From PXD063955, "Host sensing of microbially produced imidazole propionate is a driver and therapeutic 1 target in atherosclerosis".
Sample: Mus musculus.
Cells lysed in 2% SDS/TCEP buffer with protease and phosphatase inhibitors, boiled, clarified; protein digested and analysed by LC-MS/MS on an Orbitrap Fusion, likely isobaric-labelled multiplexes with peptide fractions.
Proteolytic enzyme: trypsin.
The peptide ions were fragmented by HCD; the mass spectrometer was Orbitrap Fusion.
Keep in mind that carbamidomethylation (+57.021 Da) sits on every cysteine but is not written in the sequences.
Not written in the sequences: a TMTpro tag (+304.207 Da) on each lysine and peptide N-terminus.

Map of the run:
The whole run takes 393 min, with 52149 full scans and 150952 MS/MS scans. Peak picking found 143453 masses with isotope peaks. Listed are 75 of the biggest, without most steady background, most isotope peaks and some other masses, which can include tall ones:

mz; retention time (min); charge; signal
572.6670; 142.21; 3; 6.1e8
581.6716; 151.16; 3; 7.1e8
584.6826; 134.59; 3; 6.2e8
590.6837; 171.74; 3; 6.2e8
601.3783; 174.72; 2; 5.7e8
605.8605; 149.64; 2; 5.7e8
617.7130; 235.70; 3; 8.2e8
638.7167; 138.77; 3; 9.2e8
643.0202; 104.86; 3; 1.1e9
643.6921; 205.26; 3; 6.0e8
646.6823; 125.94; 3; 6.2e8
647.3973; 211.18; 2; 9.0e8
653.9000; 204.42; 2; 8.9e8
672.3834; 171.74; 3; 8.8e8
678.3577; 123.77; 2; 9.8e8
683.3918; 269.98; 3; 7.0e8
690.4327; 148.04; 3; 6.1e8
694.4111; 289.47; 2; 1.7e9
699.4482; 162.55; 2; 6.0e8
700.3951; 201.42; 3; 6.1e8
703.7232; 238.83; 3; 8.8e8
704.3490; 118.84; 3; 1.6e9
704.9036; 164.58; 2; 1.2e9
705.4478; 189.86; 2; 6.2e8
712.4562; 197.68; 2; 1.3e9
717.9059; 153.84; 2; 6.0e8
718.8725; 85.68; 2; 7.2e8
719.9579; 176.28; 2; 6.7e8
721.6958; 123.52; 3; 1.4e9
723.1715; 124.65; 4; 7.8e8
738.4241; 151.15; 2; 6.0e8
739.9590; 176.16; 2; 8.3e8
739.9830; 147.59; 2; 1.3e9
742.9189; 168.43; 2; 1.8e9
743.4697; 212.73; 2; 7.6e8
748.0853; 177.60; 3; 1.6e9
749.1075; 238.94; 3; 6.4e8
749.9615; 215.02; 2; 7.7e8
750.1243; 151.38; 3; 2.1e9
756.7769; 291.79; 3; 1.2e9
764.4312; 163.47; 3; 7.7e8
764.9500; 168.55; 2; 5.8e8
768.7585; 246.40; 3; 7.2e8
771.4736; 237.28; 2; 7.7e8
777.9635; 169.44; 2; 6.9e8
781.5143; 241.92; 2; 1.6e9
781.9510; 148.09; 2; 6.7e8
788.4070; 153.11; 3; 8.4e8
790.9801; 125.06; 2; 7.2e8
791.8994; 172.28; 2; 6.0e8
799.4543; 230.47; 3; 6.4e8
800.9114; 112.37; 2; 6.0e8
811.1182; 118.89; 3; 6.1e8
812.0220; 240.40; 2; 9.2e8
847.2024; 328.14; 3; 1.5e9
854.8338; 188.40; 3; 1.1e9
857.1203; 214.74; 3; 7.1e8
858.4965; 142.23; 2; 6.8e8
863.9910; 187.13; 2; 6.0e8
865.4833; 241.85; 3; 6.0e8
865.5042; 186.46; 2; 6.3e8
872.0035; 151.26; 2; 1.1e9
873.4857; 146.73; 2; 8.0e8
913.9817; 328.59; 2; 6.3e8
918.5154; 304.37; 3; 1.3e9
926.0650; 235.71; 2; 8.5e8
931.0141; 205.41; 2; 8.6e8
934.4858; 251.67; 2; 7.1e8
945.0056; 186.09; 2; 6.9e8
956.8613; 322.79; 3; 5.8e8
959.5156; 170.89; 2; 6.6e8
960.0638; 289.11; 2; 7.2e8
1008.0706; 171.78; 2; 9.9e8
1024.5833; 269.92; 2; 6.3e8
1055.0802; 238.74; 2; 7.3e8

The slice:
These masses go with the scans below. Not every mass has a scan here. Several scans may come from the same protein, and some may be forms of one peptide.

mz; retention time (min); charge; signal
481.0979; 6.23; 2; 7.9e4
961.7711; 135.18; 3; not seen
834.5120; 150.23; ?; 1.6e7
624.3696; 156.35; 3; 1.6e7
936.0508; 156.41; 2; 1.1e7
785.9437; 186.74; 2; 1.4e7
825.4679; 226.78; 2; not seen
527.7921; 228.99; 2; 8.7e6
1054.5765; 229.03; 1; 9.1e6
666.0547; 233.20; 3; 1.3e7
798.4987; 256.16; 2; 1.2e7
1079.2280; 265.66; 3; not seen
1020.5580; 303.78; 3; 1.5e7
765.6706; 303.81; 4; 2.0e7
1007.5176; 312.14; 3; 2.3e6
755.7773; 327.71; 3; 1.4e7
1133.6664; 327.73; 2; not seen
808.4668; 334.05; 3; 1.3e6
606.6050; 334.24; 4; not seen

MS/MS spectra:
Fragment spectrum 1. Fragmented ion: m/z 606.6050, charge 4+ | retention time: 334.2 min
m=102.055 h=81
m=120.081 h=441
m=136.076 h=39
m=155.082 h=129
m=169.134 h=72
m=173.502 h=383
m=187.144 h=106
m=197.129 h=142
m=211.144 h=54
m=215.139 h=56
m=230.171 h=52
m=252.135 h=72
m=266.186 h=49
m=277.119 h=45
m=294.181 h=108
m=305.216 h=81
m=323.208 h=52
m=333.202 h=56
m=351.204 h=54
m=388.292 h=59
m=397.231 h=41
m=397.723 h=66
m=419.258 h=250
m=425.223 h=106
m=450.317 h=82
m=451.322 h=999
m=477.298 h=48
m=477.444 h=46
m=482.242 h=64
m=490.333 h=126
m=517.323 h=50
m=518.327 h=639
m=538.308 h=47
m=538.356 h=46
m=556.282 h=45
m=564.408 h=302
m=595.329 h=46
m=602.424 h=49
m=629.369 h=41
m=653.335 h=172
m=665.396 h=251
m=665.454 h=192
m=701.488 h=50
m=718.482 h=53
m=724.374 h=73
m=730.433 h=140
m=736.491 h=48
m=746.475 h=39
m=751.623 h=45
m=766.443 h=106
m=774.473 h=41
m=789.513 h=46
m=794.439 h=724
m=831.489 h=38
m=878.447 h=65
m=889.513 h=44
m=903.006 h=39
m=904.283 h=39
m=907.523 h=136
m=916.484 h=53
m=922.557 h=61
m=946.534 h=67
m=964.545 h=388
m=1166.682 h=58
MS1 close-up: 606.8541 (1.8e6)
Peak identities:
- 102.06: imm. E
- 120.08: imm. F
- 155.08: GP internal
- 169.13: PV-CO internal
- 187.14: TL-CO internal
- 197.13: PV internal
- 215.14: TL internal
- 252.14: GPP internal
- 277.12: FE internal
- 294.18: PPV internal
- 305.22: whole tag
- 351.20: GPPV internal
- 419.26: b1
- 425.22: PPVM internal
- 451.32: y1
- 490.33: a2
- 518.33: b2
- 538.31: PPVML internal
- 556.28: PVMLD internal
- 564.41: y2
- 653.34: PPVMLD internal
- 665.40: b3
- 665.45: y3
- 718.48: y4-H2O
- 730.43: y11²⁺
- 736.49: y4
- 766.44: a4
- 789.51: y5-H2O
- 794.44: b4
- 889.51: b5-H2O
- 907.52: b5
- 922.56: y6
- 946.53: b6-H2O
- 964.55: b6
- 1166.68: y8
Proposed sequence: NVFELGPPVMLDAATLK
Match probability: 99%
From: Interferon-related developmental regulator 1 (Ifrd1, P19182)

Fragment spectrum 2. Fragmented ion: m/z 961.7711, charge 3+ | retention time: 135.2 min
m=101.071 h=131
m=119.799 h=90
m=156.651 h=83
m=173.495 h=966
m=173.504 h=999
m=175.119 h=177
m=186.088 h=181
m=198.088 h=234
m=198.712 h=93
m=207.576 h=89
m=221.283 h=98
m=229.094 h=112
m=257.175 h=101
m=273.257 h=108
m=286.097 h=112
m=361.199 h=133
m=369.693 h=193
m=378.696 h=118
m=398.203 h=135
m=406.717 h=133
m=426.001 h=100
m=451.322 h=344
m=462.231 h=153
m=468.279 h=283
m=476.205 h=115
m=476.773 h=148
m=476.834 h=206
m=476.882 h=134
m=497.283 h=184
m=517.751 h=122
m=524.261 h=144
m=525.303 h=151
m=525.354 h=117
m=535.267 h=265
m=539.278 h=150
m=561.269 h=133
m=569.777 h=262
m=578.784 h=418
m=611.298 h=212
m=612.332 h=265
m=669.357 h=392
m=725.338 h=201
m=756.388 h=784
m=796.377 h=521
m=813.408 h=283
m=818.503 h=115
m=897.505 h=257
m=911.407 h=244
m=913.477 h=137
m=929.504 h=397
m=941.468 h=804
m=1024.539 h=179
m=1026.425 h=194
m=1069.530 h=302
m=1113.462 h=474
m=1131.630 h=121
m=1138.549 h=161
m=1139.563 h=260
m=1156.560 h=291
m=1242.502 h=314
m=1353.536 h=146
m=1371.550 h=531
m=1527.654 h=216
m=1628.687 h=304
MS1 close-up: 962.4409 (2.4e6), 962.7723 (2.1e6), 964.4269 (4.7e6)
Peak identities:
- 101.07: imm. Q
- 175.12: y1
- 186.09: GQ internal
- 361.20: y2
- 468.28: b1
- 524.26: y3
- 525.30: b2
- 611.30: y4
- 612.33: b3
- 669.36: b4
- 725.34: y5
- 756.39: b5
- 796.38: y6
- 813.41: b6
- 911.41: y7
- 913.48: a7
- 941.47: b7
- 1026.43: y8
- 1069.53: b8
- 1113.46: y9
- 1138.55: b9-H2O
- 1156.56: b9
- 1242.50: y10
- 1353.54: y11-H2O
- 1371.55: y11
- 1527.65: y13
- 1628.69: y14
Proposed sequence: YGSGSGQQSVTGVEESDDANSYWR
Match probability: 99%
From: Stromal cell-derived factor 2-like protein 1 (Sdf2l1, Q9ESP1)

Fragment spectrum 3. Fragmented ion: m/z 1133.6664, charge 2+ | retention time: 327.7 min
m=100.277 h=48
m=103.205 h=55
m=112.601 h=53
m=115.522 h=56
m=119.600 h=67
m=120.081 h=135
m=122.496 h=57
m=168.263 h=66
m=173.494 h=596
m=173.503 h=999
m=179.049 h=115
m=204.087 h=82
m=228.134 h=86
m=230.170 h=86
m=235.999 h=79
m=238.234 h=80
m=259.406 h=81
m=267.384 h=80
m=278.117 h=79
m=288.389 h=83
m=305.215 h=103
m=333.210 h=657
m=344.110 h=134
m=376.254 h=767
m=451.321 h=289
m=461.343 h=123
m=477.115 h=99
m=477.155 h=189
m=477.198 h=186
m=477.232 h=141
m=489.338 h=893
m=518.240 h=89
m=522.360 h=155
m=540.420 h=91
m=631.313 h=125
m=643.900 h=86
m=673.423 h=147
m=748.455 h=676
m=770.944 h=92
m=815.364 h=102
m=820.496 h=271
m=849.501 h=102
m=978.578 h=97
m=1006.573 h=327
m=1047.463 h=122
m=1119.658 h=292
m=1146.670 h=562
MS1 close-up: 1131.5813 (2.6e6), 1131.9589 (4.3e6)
Peak identities:
- 120.08: imm. F
- 305.22: whole tag
- 376.25: b1
- 451.32: y1
- 461.34: a2
- 489.34: b2
- 518.24: PSFW internal
- 522.36: y2
- 673.42: b4
- 748.46: y4
- 820.50: b5
- 849.50: y5
- 978.58: a6
- 1006.57: b6
- 1119.66: b7
- 1146.67: y8
Proposed sequence: ALPSFWIPSLTPEAK with an M+1 precursor
Match probability: 99%
From: Nitric oxide synthase-interacting protein (Nosip, Q9D6T0)

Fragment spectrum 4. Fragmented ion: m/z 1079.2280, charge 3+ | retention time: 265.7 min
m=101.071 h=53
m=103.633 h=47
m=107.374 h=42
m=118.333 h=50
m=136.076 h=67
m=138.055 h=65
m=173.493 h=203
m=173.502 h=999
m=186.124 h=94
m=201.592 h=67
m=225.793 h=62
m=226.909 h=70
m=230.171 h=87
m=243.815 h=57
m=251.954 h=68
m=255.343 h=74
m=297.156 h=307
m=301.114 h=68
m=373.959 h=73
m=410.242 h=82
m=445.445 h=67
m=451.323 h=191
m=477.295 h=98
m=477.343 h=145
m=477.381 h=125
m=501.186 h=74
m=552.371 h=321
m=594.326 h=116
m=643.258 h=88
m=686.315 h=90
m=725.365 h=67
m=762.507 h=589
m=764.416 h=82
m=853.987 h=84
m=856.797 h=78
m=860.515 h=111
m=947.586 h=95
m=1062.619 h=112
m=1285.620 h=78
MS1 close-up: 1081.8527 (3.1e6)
Peak identities: none
Proposed sequence: no reliable match

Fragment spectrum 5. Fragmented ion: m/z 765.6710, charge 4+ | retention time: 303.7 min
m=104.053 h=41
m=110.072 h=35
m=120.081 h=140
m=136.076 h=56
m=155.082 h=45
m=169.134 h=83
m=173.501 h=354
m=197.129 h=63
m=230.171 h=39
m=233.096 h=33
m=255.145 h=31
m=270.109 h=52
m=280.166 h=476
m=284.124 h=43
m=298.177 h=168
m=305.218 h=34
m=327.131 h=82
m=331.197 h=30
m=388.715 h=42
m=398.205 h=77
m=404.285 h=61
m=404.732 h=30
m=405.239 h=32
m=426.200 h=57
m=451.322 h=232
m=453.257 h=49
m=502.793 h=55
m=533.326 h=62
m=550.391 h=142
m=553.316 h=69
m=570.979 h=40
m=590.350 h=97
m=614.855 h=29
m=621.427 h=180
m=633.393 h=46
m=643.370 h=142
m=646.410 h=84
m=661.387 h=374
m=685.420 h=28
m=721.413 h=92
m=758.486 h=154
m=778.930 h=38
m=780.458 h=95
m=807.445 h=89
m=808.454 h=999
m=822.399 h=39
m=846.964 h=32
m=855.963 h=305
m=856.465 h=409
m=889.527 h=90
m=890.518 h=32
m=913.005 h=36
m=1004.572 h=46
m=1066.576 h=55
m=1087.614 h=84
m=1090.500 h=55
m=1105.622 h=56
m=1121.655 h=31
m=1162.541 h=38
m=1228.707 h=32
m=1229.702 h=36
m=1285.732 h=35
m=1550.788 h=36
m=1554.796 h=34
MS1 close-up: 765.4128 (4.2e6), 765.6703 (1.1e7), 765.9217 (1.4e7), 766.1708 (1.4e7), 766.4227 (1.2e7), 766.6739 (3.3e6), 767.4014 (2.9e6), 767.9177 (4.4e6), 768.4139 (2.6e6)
Peak identities:
- 104.05: imm. M
- 110.07: imm. H
- 120.08: imm. F
- 155.08: PG internal
- 169.13: PV-CO internal
- 197.13: PV internal
- 233.10: TM internal
- 270.11: PGD internal
- 280.17: PVT-H2O internal
- 284.12: GPE internal
- 298.18: PVT internal
- 305.22: whole tag
- 327.13: PGDG internal
- 404.29: b1
- 426.20: PGDGV internal
- 451.32: y1
- 533.33: b2
- 550.39: y2
- 570.98: y14³⁺
- 590.35: b3
- 614.86: y8²⁺
- 621.43: y3
- 633.39: a4
- 643.37: y9²⁺
- 661.39: b4
- 721.41: y11²⁺
- 758.49: y4
- 778.93: y12²⁺
- 780.46: a5
- 807.45: y13²⁺
- 808.45: b5
- 846.96: y14-H2O²⁺
- 855.96: y14²⁺
- 856.47: y14²⁺ 13C
- 889.53: y5
- 1004.57: b7
- 1087.61: b8-H2O
- 1105.62: b8
- 1228.71: y8
- 1229.70: y8 13C
- 1285.73: y9
Proposed sequence: VEGAFPVTMLPGDGVGPELMHAVK
Match probability: 99%
From: Isocitrate dehydrogenase [NAD] subunit, mitochondrial (Idh3b, Q91VA7)

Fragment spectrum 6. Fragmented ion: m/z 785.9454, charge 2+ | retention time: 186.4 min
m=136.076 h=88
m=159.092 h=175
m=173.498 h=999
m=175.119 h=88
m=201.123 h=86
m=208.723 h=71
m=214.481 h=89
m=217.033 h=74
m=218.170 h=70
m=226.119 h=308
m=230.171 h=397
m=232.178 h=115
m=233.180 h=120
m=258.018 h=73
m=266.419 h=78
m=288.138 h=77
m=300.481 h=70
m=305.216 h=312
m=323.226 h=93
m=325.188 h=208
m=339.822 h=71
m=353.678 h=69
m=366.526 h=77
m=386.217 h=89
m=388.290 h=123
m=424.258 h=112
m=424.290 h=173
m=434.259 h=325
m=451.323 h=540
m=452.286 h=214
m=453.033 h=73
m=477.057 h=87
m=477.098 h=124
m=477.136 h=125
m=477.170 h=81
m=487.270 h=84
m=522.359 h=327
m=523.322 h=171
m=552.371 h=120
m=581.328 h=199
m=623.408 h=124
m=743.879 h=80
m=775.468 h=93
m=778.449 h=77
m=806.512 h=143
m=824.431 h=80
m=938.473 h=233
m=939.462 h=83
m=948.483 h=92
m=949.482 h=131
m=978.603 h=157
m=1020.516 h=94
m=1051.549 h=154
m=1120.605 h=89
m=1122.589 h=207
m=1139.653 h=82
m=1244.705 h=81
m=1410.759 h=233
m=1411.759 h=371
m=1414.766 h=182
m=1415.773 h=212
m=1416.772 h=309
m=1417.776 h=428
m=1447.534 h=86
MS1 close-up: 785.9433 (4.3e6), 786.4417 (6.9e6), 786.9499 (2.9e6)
Peak identities:
- 136.08: imm. Y
- 305.22: whole tag
- 424.29: a1
- 451.32: y1
- 452.29: b1
- 523.32: b2
- 552.37: y2
- 623.41: y3
- 948.48: b5
Proposed sequence: FAFDYATK
Match probability: 75%
Not ruled out: anything else (25%)
From: Isocitrate dehydrogenase [NAD] subunit, mitochondrial (Idh3b, Q91VA7), if the peptide is right

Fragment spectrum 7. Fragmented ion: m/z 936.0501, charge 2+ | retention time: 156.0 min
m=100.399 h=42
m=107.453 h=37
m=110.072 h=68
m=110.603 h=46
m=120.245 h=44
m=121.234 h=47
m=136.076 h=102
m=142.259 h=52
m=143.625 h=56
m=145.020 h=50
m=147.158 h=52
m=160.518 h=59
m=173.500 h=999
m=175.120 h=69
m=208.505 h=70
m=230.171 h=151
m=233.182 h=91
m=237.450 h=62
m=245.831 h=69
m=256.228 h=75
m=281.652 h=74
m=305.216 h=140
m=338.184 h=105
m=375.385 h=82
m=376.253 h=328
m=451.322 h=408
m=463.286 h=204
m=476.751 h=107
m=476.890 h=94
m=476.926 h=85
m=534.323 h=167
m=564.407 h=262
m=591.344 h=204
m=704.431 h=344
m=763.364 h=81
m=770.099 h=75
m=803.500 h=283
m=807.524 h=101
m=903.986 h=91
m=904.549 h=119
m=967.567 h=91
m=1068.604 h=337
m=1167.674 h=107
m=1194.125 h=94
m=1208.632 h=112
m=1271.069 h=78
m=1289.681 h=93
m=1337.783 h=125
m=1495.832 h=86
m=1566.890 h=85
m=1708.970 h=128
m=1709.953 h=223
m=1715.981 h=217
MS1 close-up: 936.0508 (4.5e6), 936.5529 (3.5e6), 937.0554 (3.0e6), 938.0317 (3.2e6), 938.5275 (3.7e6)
Peak identities:
- 305.22: whole tag
- 376.25: b1
- 451.32: y1
- 463.29: b2
- 534.32: b3
- 564.41: y2
- 591.34: b4
- 704.43: b5
- 803.50: b6
- 807.52: y5
- 904.55: b7
- 967.57: y6
- 1068.60: y7
- 1167.67: y8
- 1208.63: b10
- 1289.68: b11-H2O
- 1337.78: y10
Proposed sequence: ASAGLVTCGSVLK
Match probability: 99%
From: Stromal cell-derived factor 2-like protein 1 (Sdf2l1, Q9ESP1)

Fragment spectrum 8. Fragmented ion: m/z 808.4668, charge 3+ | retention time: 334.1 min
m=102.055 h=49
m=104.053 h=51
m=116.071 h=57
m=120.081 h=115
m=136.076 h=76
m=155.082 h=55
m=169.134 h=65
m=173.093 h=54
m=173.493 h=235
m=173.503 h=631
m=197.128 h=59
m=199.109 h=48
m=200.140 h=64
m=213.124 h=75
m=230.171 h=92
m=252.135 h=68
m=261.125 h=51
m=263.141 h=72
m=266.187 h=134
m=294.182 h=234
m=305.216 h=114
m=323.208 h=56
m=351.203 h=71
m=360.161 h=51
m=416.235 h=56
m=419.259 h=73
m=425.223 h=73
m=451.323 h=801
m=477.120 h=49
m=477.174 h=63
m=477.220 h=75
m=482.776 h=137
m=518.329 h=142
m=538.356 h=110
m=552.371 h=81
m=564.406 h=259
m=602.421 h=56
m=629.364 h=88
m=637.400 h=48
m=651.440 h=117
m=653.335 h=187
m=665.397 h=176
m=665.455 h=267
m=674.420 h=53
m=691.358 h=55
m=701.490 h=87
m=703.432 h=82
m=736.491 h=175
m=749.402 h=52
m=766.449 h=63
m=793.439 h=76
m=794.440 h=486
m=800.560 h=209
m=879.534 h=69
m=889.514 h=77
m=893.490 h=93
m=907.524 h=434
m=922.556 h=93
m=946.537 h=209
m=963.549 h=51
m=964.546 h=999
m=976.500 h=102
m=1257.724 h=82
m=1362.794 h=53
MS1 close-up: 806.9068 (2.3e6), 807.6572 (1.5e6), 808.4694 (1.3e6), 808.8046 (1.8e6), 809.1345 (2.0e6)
The same neutral mass as scan 1, in a different charge state and at about the same time. The peaks in common include scan 1's b4, b5, b6, y1, y2, y3, y4 and y6.
Peak identities:
- 102.06: imm. E
- 104.05: imm. M
- 120.08: imm. F
- 155.08: GP internal
- 169.13: PV-CO internal
- 173.09: AT internal
- 197.13: PV internal
- 252.14: GPP internal
- 294.18: PPV internal
- 305.22: whole tag
- 351.20: GPPV internal
- 360.16: MLD internal
- 419.26: b1
- 425.22: PPVM internal
- 451.32: y1
- 518.33: b2
- 564.41: y2
- 637.40: a3
- 653.34: PPVMLD internal
- 665.40: b3
- 665.46: y3
- 736.49: y4
- 766.45: a4
- 794.44: b4
- 879.53: a5
- 889.51: b5-H2O
- 907.52: b5
- 922.56: y6
- 946.54: b6-H2O
- 964.55: b6
- 1257.72: b9
- 1362.79: y10
Proposed sequence: NVFELGPPVMLDAATLK
Match probability: 99%
From: Interferon-related developmental regulator 1 (Ifrd1, P19182)

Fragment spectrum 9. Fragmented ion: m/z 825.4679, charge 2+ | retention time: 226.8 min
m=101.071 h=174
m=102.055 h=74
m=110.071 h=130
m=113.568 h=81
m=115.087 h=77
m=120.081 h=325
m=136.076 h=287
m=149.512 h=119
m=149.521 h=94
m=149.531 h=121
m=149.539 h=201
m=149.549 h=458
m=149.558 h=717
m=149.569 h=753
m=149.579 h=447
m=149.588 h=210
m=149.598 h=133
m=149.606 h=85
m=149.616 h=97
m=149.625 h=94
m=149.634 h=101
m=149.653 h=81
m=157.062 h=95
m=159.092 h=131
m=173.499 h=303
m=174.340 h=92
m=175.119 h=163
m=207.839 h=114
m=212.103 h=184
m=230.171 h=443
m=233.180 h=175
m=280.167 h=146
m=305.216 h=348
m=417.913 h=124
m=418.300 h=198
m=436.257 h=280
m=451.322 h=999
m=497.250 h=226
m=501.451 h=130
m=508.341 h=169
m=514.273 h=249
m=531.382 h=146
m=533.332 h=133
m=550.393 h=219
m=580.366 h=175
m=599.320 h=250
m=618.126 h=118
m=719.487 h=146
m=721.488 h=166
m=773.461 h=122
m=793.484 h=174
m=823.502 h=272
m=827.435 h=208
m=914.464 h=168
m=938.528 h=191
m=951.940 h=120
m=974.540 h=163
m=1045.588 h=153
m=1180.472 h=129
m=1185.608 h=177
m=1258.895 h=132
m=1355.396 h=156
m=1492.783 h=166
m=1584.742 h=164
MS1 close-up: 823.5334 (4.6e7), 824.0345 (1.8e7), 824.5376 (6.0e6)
Peak identities:
- 136.08: imm. Y
- 159.09: imm. W
- 305.22: whole tag
- 436.26: b1
- 451.32: y1
- 550.39: y2
- 599.32: b2
- 823.50: y4
- 827.44: b4
- 914.46: b5
- 938.53: y5
Proposed sequence: MYIDSWVK
Match probability: 99%
From: Interferon-related developmental regulator 1 (Ifrd1, P19182)

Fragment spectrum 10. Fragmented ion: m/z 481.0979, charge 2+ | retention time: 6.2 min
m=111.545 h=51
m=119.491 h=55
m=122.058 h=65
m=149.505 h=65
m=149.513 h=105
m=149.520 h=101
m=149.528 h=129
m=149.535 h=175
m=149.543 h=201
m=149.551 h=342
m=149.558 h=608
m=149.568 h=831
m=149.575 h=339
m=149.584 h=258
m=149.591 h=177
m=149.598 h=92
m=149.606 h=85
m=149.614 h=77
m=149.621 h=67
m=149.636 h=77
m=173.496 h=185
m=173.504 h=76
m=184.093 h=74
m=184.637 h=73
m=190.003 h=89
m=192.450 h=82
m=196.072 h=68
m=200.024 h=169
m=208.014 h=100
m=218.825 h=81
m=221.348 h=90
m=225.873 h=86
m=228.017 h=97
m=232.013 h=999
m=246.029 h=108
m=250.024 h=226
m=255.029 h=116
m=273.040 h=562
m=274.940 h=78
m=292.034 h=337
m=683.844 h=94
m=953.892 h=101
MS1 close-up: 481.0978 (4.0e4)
Peak identities: none
Proposed sequence: no confident match

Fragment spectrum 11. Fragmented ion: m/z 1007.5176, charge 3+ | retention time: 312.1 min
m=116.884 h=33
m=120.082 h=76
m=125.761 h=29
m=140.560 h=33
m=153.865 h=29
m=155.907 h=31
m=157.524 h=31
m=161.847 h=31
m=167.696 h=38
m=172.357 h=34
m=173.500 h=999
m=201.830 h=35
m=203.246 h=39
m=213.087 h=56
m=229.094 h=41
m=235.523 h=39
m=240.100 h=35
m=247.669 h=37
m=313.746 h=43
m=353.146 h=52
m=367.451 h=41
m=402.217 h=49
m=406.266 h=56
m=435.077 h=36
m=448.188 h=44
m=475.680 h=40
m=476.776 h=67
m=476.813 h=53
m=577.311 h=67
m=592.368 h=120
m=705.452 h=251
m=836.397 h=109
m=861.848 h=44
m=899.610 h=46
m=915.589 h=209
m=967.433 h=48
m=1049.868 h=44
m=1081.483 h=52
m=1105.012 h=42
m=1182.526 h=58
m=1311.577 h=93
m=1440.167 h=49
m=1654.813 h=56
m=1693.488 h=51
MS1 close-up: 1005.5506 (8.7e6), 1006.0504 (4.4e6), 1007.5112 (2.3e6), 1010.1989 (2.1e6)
Peak identities:
- 120.08: imm. F
- 402.22: y3-NH3
- 406.27: b1
- 577.31: y5
- 592.37: b3
- 705.45: b4
- 836.40: y8
- 915.59: b6
- 967.43: y9
- 1081.48: y10
- 1182.53: y11
- 1311.58: y12
Proposed sequence: TVSLPLPDLGANNLETNMGSDASPFR
Match probability: 90%
From: tRNA (adenine(58)-N(1))-methyltransferase catalytic subunit TRMT61A (Trmt61a, Q80XC2)

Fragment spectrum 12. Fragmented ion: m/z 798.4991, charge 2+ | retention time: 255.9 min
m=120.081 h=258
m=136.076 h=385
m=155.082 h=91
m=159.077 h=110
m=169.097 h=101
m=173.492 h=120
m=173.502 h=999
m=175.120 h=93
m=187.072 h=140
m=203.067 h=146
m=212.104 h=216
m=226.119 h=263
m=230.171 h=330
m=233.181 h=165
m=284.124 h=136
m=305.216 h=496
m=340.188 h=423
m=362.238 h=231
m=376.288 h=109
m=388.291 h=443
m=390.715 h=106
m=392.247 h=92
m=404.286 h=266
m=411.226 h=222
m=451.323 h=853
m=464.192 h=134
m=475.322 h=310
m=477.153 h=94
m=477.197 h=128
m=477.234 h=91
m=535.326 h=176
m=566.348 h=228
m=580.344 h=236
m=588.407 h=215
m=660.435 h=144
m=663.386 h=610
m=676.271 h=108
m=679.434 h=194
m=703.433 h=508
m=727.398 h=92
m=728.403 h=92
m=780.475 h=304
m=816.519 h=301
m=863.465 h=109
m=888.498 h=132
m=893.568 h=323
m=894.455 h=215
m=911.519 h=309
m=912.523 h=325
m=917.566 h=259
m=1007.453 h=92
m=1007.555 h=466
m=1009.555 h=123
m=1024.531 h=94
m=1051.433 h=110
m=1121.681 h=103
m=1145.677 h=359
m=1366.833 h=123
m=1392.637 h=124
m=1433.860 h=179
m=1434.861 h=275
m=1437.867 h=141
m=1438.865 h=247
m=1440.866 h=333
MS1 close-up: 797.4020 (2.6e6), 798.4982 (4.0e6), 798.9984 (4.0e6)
Peak identities:
- 305.22: whole tag
- 362.24: b1
- 451.32: y1
- 475.32: b2
- 566.35: y2
- 588.41: b3
- 679.43: y3
- 703.43: b4
- 780.48: y4
- 816.52: b5
- 893.57: y5
- 917.57: b6
- 1121.68: y7
- 1145.68: b8
Proposed sequence: GLIDLTLDK
Match probability: 99%
From: Interferon-related developmental regulator 1 (Ifrd1, P19182)
Looks chimeric with: VMQPQILEVNFNPDCER, 3+, precursor 798.40. Ions: y1 175.12, y3 464.19, b2 535.33, b3 663.39, y5 676.27, b5 888.50, y8 1051.43

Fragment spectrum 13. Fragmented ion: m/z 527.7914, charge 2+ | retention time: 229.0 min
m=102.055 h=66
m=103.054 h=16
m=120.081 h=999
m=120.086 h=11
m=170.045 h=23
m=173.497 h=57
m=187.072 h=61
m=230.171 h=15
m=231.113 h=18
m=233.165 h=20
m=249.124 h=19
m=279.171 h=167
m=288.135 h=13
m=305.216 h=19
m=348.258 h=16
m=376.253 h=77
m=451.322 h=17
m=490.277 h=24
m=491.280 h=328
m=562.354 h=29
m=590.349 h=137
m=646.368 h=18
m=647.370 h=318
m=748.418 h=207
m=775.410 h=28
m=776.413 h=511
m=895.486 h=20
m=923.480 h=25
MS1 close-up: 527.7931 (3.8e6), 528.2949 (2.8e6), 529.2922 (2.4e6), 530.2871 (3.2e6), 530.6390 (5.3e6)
Peak identities:
- 102.06: imm. E
- 120.08: imm. F
- 187.07: GE internal
- 279.17: y2
- 305.22: whole tag
- 348.26: a1
- 376.25: b1
- 491.28: b2
- 562.35: a3
- 590.35: b3
- 647.37: b4
- 748.42: a5
- 776.41: b5
- 895.49: a6
- 923.48: b6
Proposed sequence: ADVGEFL
Match probability: 99%
From: Interferon-related developmental regulator 1 (Ifrd1, P19182)

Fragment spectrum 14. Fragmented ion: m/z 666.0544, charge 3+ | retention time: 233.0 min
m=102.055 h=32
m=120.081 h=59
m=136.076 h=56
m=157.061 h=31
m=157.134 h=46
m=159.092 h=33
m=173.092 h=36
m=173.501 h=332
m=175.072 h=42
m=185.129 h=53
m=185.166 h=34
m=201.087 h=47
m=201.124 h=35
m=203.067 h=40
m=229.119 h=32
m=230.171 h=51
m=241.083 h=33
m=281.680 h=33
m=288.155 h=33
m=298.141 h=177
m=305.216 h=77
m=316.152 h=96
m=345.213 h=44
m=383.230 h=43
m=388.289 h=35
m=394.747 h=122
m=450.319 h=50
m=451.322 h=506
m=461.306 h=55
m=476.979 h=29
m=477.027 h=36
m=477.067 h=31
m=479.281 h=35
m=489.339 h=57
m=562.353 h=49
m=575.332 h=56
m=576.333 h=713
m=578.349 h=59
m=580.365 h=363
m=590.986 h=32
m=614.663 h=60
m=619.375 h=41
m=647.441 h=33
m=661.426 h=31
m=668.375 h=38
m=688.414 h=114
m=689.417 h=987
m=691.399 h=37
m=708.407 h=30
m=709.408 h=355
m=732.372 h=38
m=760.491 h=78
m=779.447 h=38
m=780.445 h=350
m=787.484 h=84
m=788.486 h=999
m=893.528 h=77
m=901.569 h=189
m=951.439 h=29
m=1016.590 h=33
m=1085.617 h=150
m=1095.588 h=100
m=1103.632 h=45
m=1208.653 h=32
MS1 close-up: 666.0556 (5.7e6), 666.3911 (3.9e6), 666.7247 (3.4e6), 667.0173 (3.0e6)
Peak identities: none
Proposed sequence: unidentified

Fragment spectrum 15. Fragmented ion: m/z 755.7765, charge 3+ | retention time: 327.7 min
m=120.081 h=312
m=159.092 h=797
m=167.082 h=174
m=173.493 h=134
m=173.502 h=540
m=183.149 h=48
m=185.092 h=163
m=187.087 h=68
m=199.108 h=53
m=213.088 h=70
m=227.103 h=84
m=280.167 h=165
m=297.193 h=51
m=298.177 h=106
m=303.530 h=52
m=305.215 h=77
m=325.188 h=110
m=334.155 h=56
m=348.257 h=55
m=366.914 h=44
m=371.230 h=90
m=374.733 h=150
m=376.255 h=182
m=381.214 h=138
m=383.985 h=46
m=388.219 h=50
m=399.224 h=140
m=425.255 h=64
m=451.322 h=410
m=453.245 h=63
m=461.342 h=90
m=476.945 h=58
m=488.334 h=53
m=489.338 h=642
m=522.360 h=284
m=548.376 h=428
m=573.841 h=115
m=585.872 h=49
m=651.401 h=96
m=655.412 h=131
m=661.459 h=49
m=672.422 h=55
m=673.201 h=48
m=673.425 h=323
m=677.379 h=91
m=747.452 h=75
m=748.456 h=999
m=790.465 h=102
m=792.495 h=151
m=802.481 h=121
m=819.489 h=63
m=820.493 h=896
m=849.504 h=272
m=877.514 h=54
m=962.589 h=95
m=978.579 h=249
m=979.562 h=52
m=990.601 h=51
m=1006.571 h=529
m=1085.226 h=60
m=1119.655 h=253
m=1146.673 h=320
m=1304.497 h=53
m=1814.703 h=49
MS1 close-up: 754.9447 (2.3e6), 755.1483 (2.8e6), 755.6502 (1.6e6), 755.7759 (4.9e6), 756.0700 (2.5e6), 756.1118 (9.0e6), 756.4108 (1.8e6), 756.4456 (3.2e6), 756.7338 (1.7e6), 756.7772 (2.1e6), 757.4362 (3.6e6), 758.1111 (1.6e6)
Peak identities:
- 120.08: imm. F
- 159.09: imm. W
- 167.08: PS-H2O internal
- 185.09: PS internal
- 199.11: TP internal
- 227.10: PE internal
- 280.17: LPS-H2O internal
- 298.18: LPS internal
- 305.22: whole tag
- 334.16: FW internal
- 348.26: a1
- 374.73: y4²⁺
- 376.26: b1
- 399.22: PSLT internal
- 425.26: y5²⁺
- 451.32: y1
- 461.34: a2
- 489.34: b2
- 522.36: y2
- 573.84: y8²⁺
- 651.40: y3
- 655.41: b4-H2O
- 673.43: b4
- 748.46: y4
- 792.50: a5
- 802.48: b5-H2O
- 820.49: b5
- 849.50: y5
- 962.59: y6
- 978.58: a6
- 1006.57: b6
- 1119.66: b7
- 1146.67: y8
Proposed sequence: ALPSFWIPSLTPEAK
Match probability: 99%
From: Nitric oxide synthase-interacting protein (Nosip, Q9D6T0)

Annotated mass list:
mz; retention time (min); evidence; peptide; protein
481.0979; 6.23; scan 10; no label; -
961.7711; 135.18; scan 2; YGSGSGQQSVTGVEESDDANSYWR; Sdf2l1
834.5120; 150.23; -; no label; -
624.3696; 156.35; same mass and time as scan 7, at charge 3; ASAGLVTCGSVLK; Sdf2l1
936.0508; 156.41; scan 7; ASAGLVTCGSVLK; Sdf2l1
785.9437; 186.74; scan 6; FAFDYATK (uncertain); Idh3b, if the peptide is right
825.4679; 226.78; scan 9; MYIDSWVK; Ifrd1
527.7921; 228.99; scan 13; ADVGEFL; Ifrd1
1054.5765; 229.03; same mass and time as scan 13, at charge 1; ADVGEFL; Ifrd1
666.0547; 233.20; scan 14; no label; -
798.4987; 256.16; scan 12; GLIDLTLDK; Ifrd1
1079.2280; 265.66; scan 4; no label; -
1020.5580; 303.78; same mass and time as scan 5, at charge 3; VEGAFPVTMLPGDGVGPELMHAVK; Idh3b
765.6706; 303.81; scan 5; VEGAFPVTMLPGDGVGPELMHAVK; Idh3b
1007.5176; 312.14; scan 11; TVSLPLPDLGANNLETNMGSDASPFR; Trmt61a
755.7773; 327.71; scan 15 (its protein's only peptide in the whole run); ALPSFWIPSLTPEAK; Nosip (rests on one peptide)
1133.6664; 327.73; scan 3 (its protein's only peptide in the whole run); ALPSFWIPSLTPEAK with an M+1 precursor; Nosip (rests on one peptide)
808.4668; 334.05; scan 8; NVFELGPPVMLDAATLK; Ifrd1
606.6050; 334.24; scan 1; NVFELGPPVMLDAATLK; Ifrd1

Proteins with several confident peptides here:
- Scans 1, 8, 9, 12 and 13: 4 peptides of Interferon-related developmental regulator 1 (Ifrd1, P19182). These scans cover residues 84-92, 361-368, 395-411 and 443-449 of its 449 residues.
- Scans 2 and 7: 2 peptides of Stromal cell-derived factor 2-like protein 1 (Sdf2l1, Q9ESP1). These scans cover residues 31-43 and 60-83 of its 221 residues.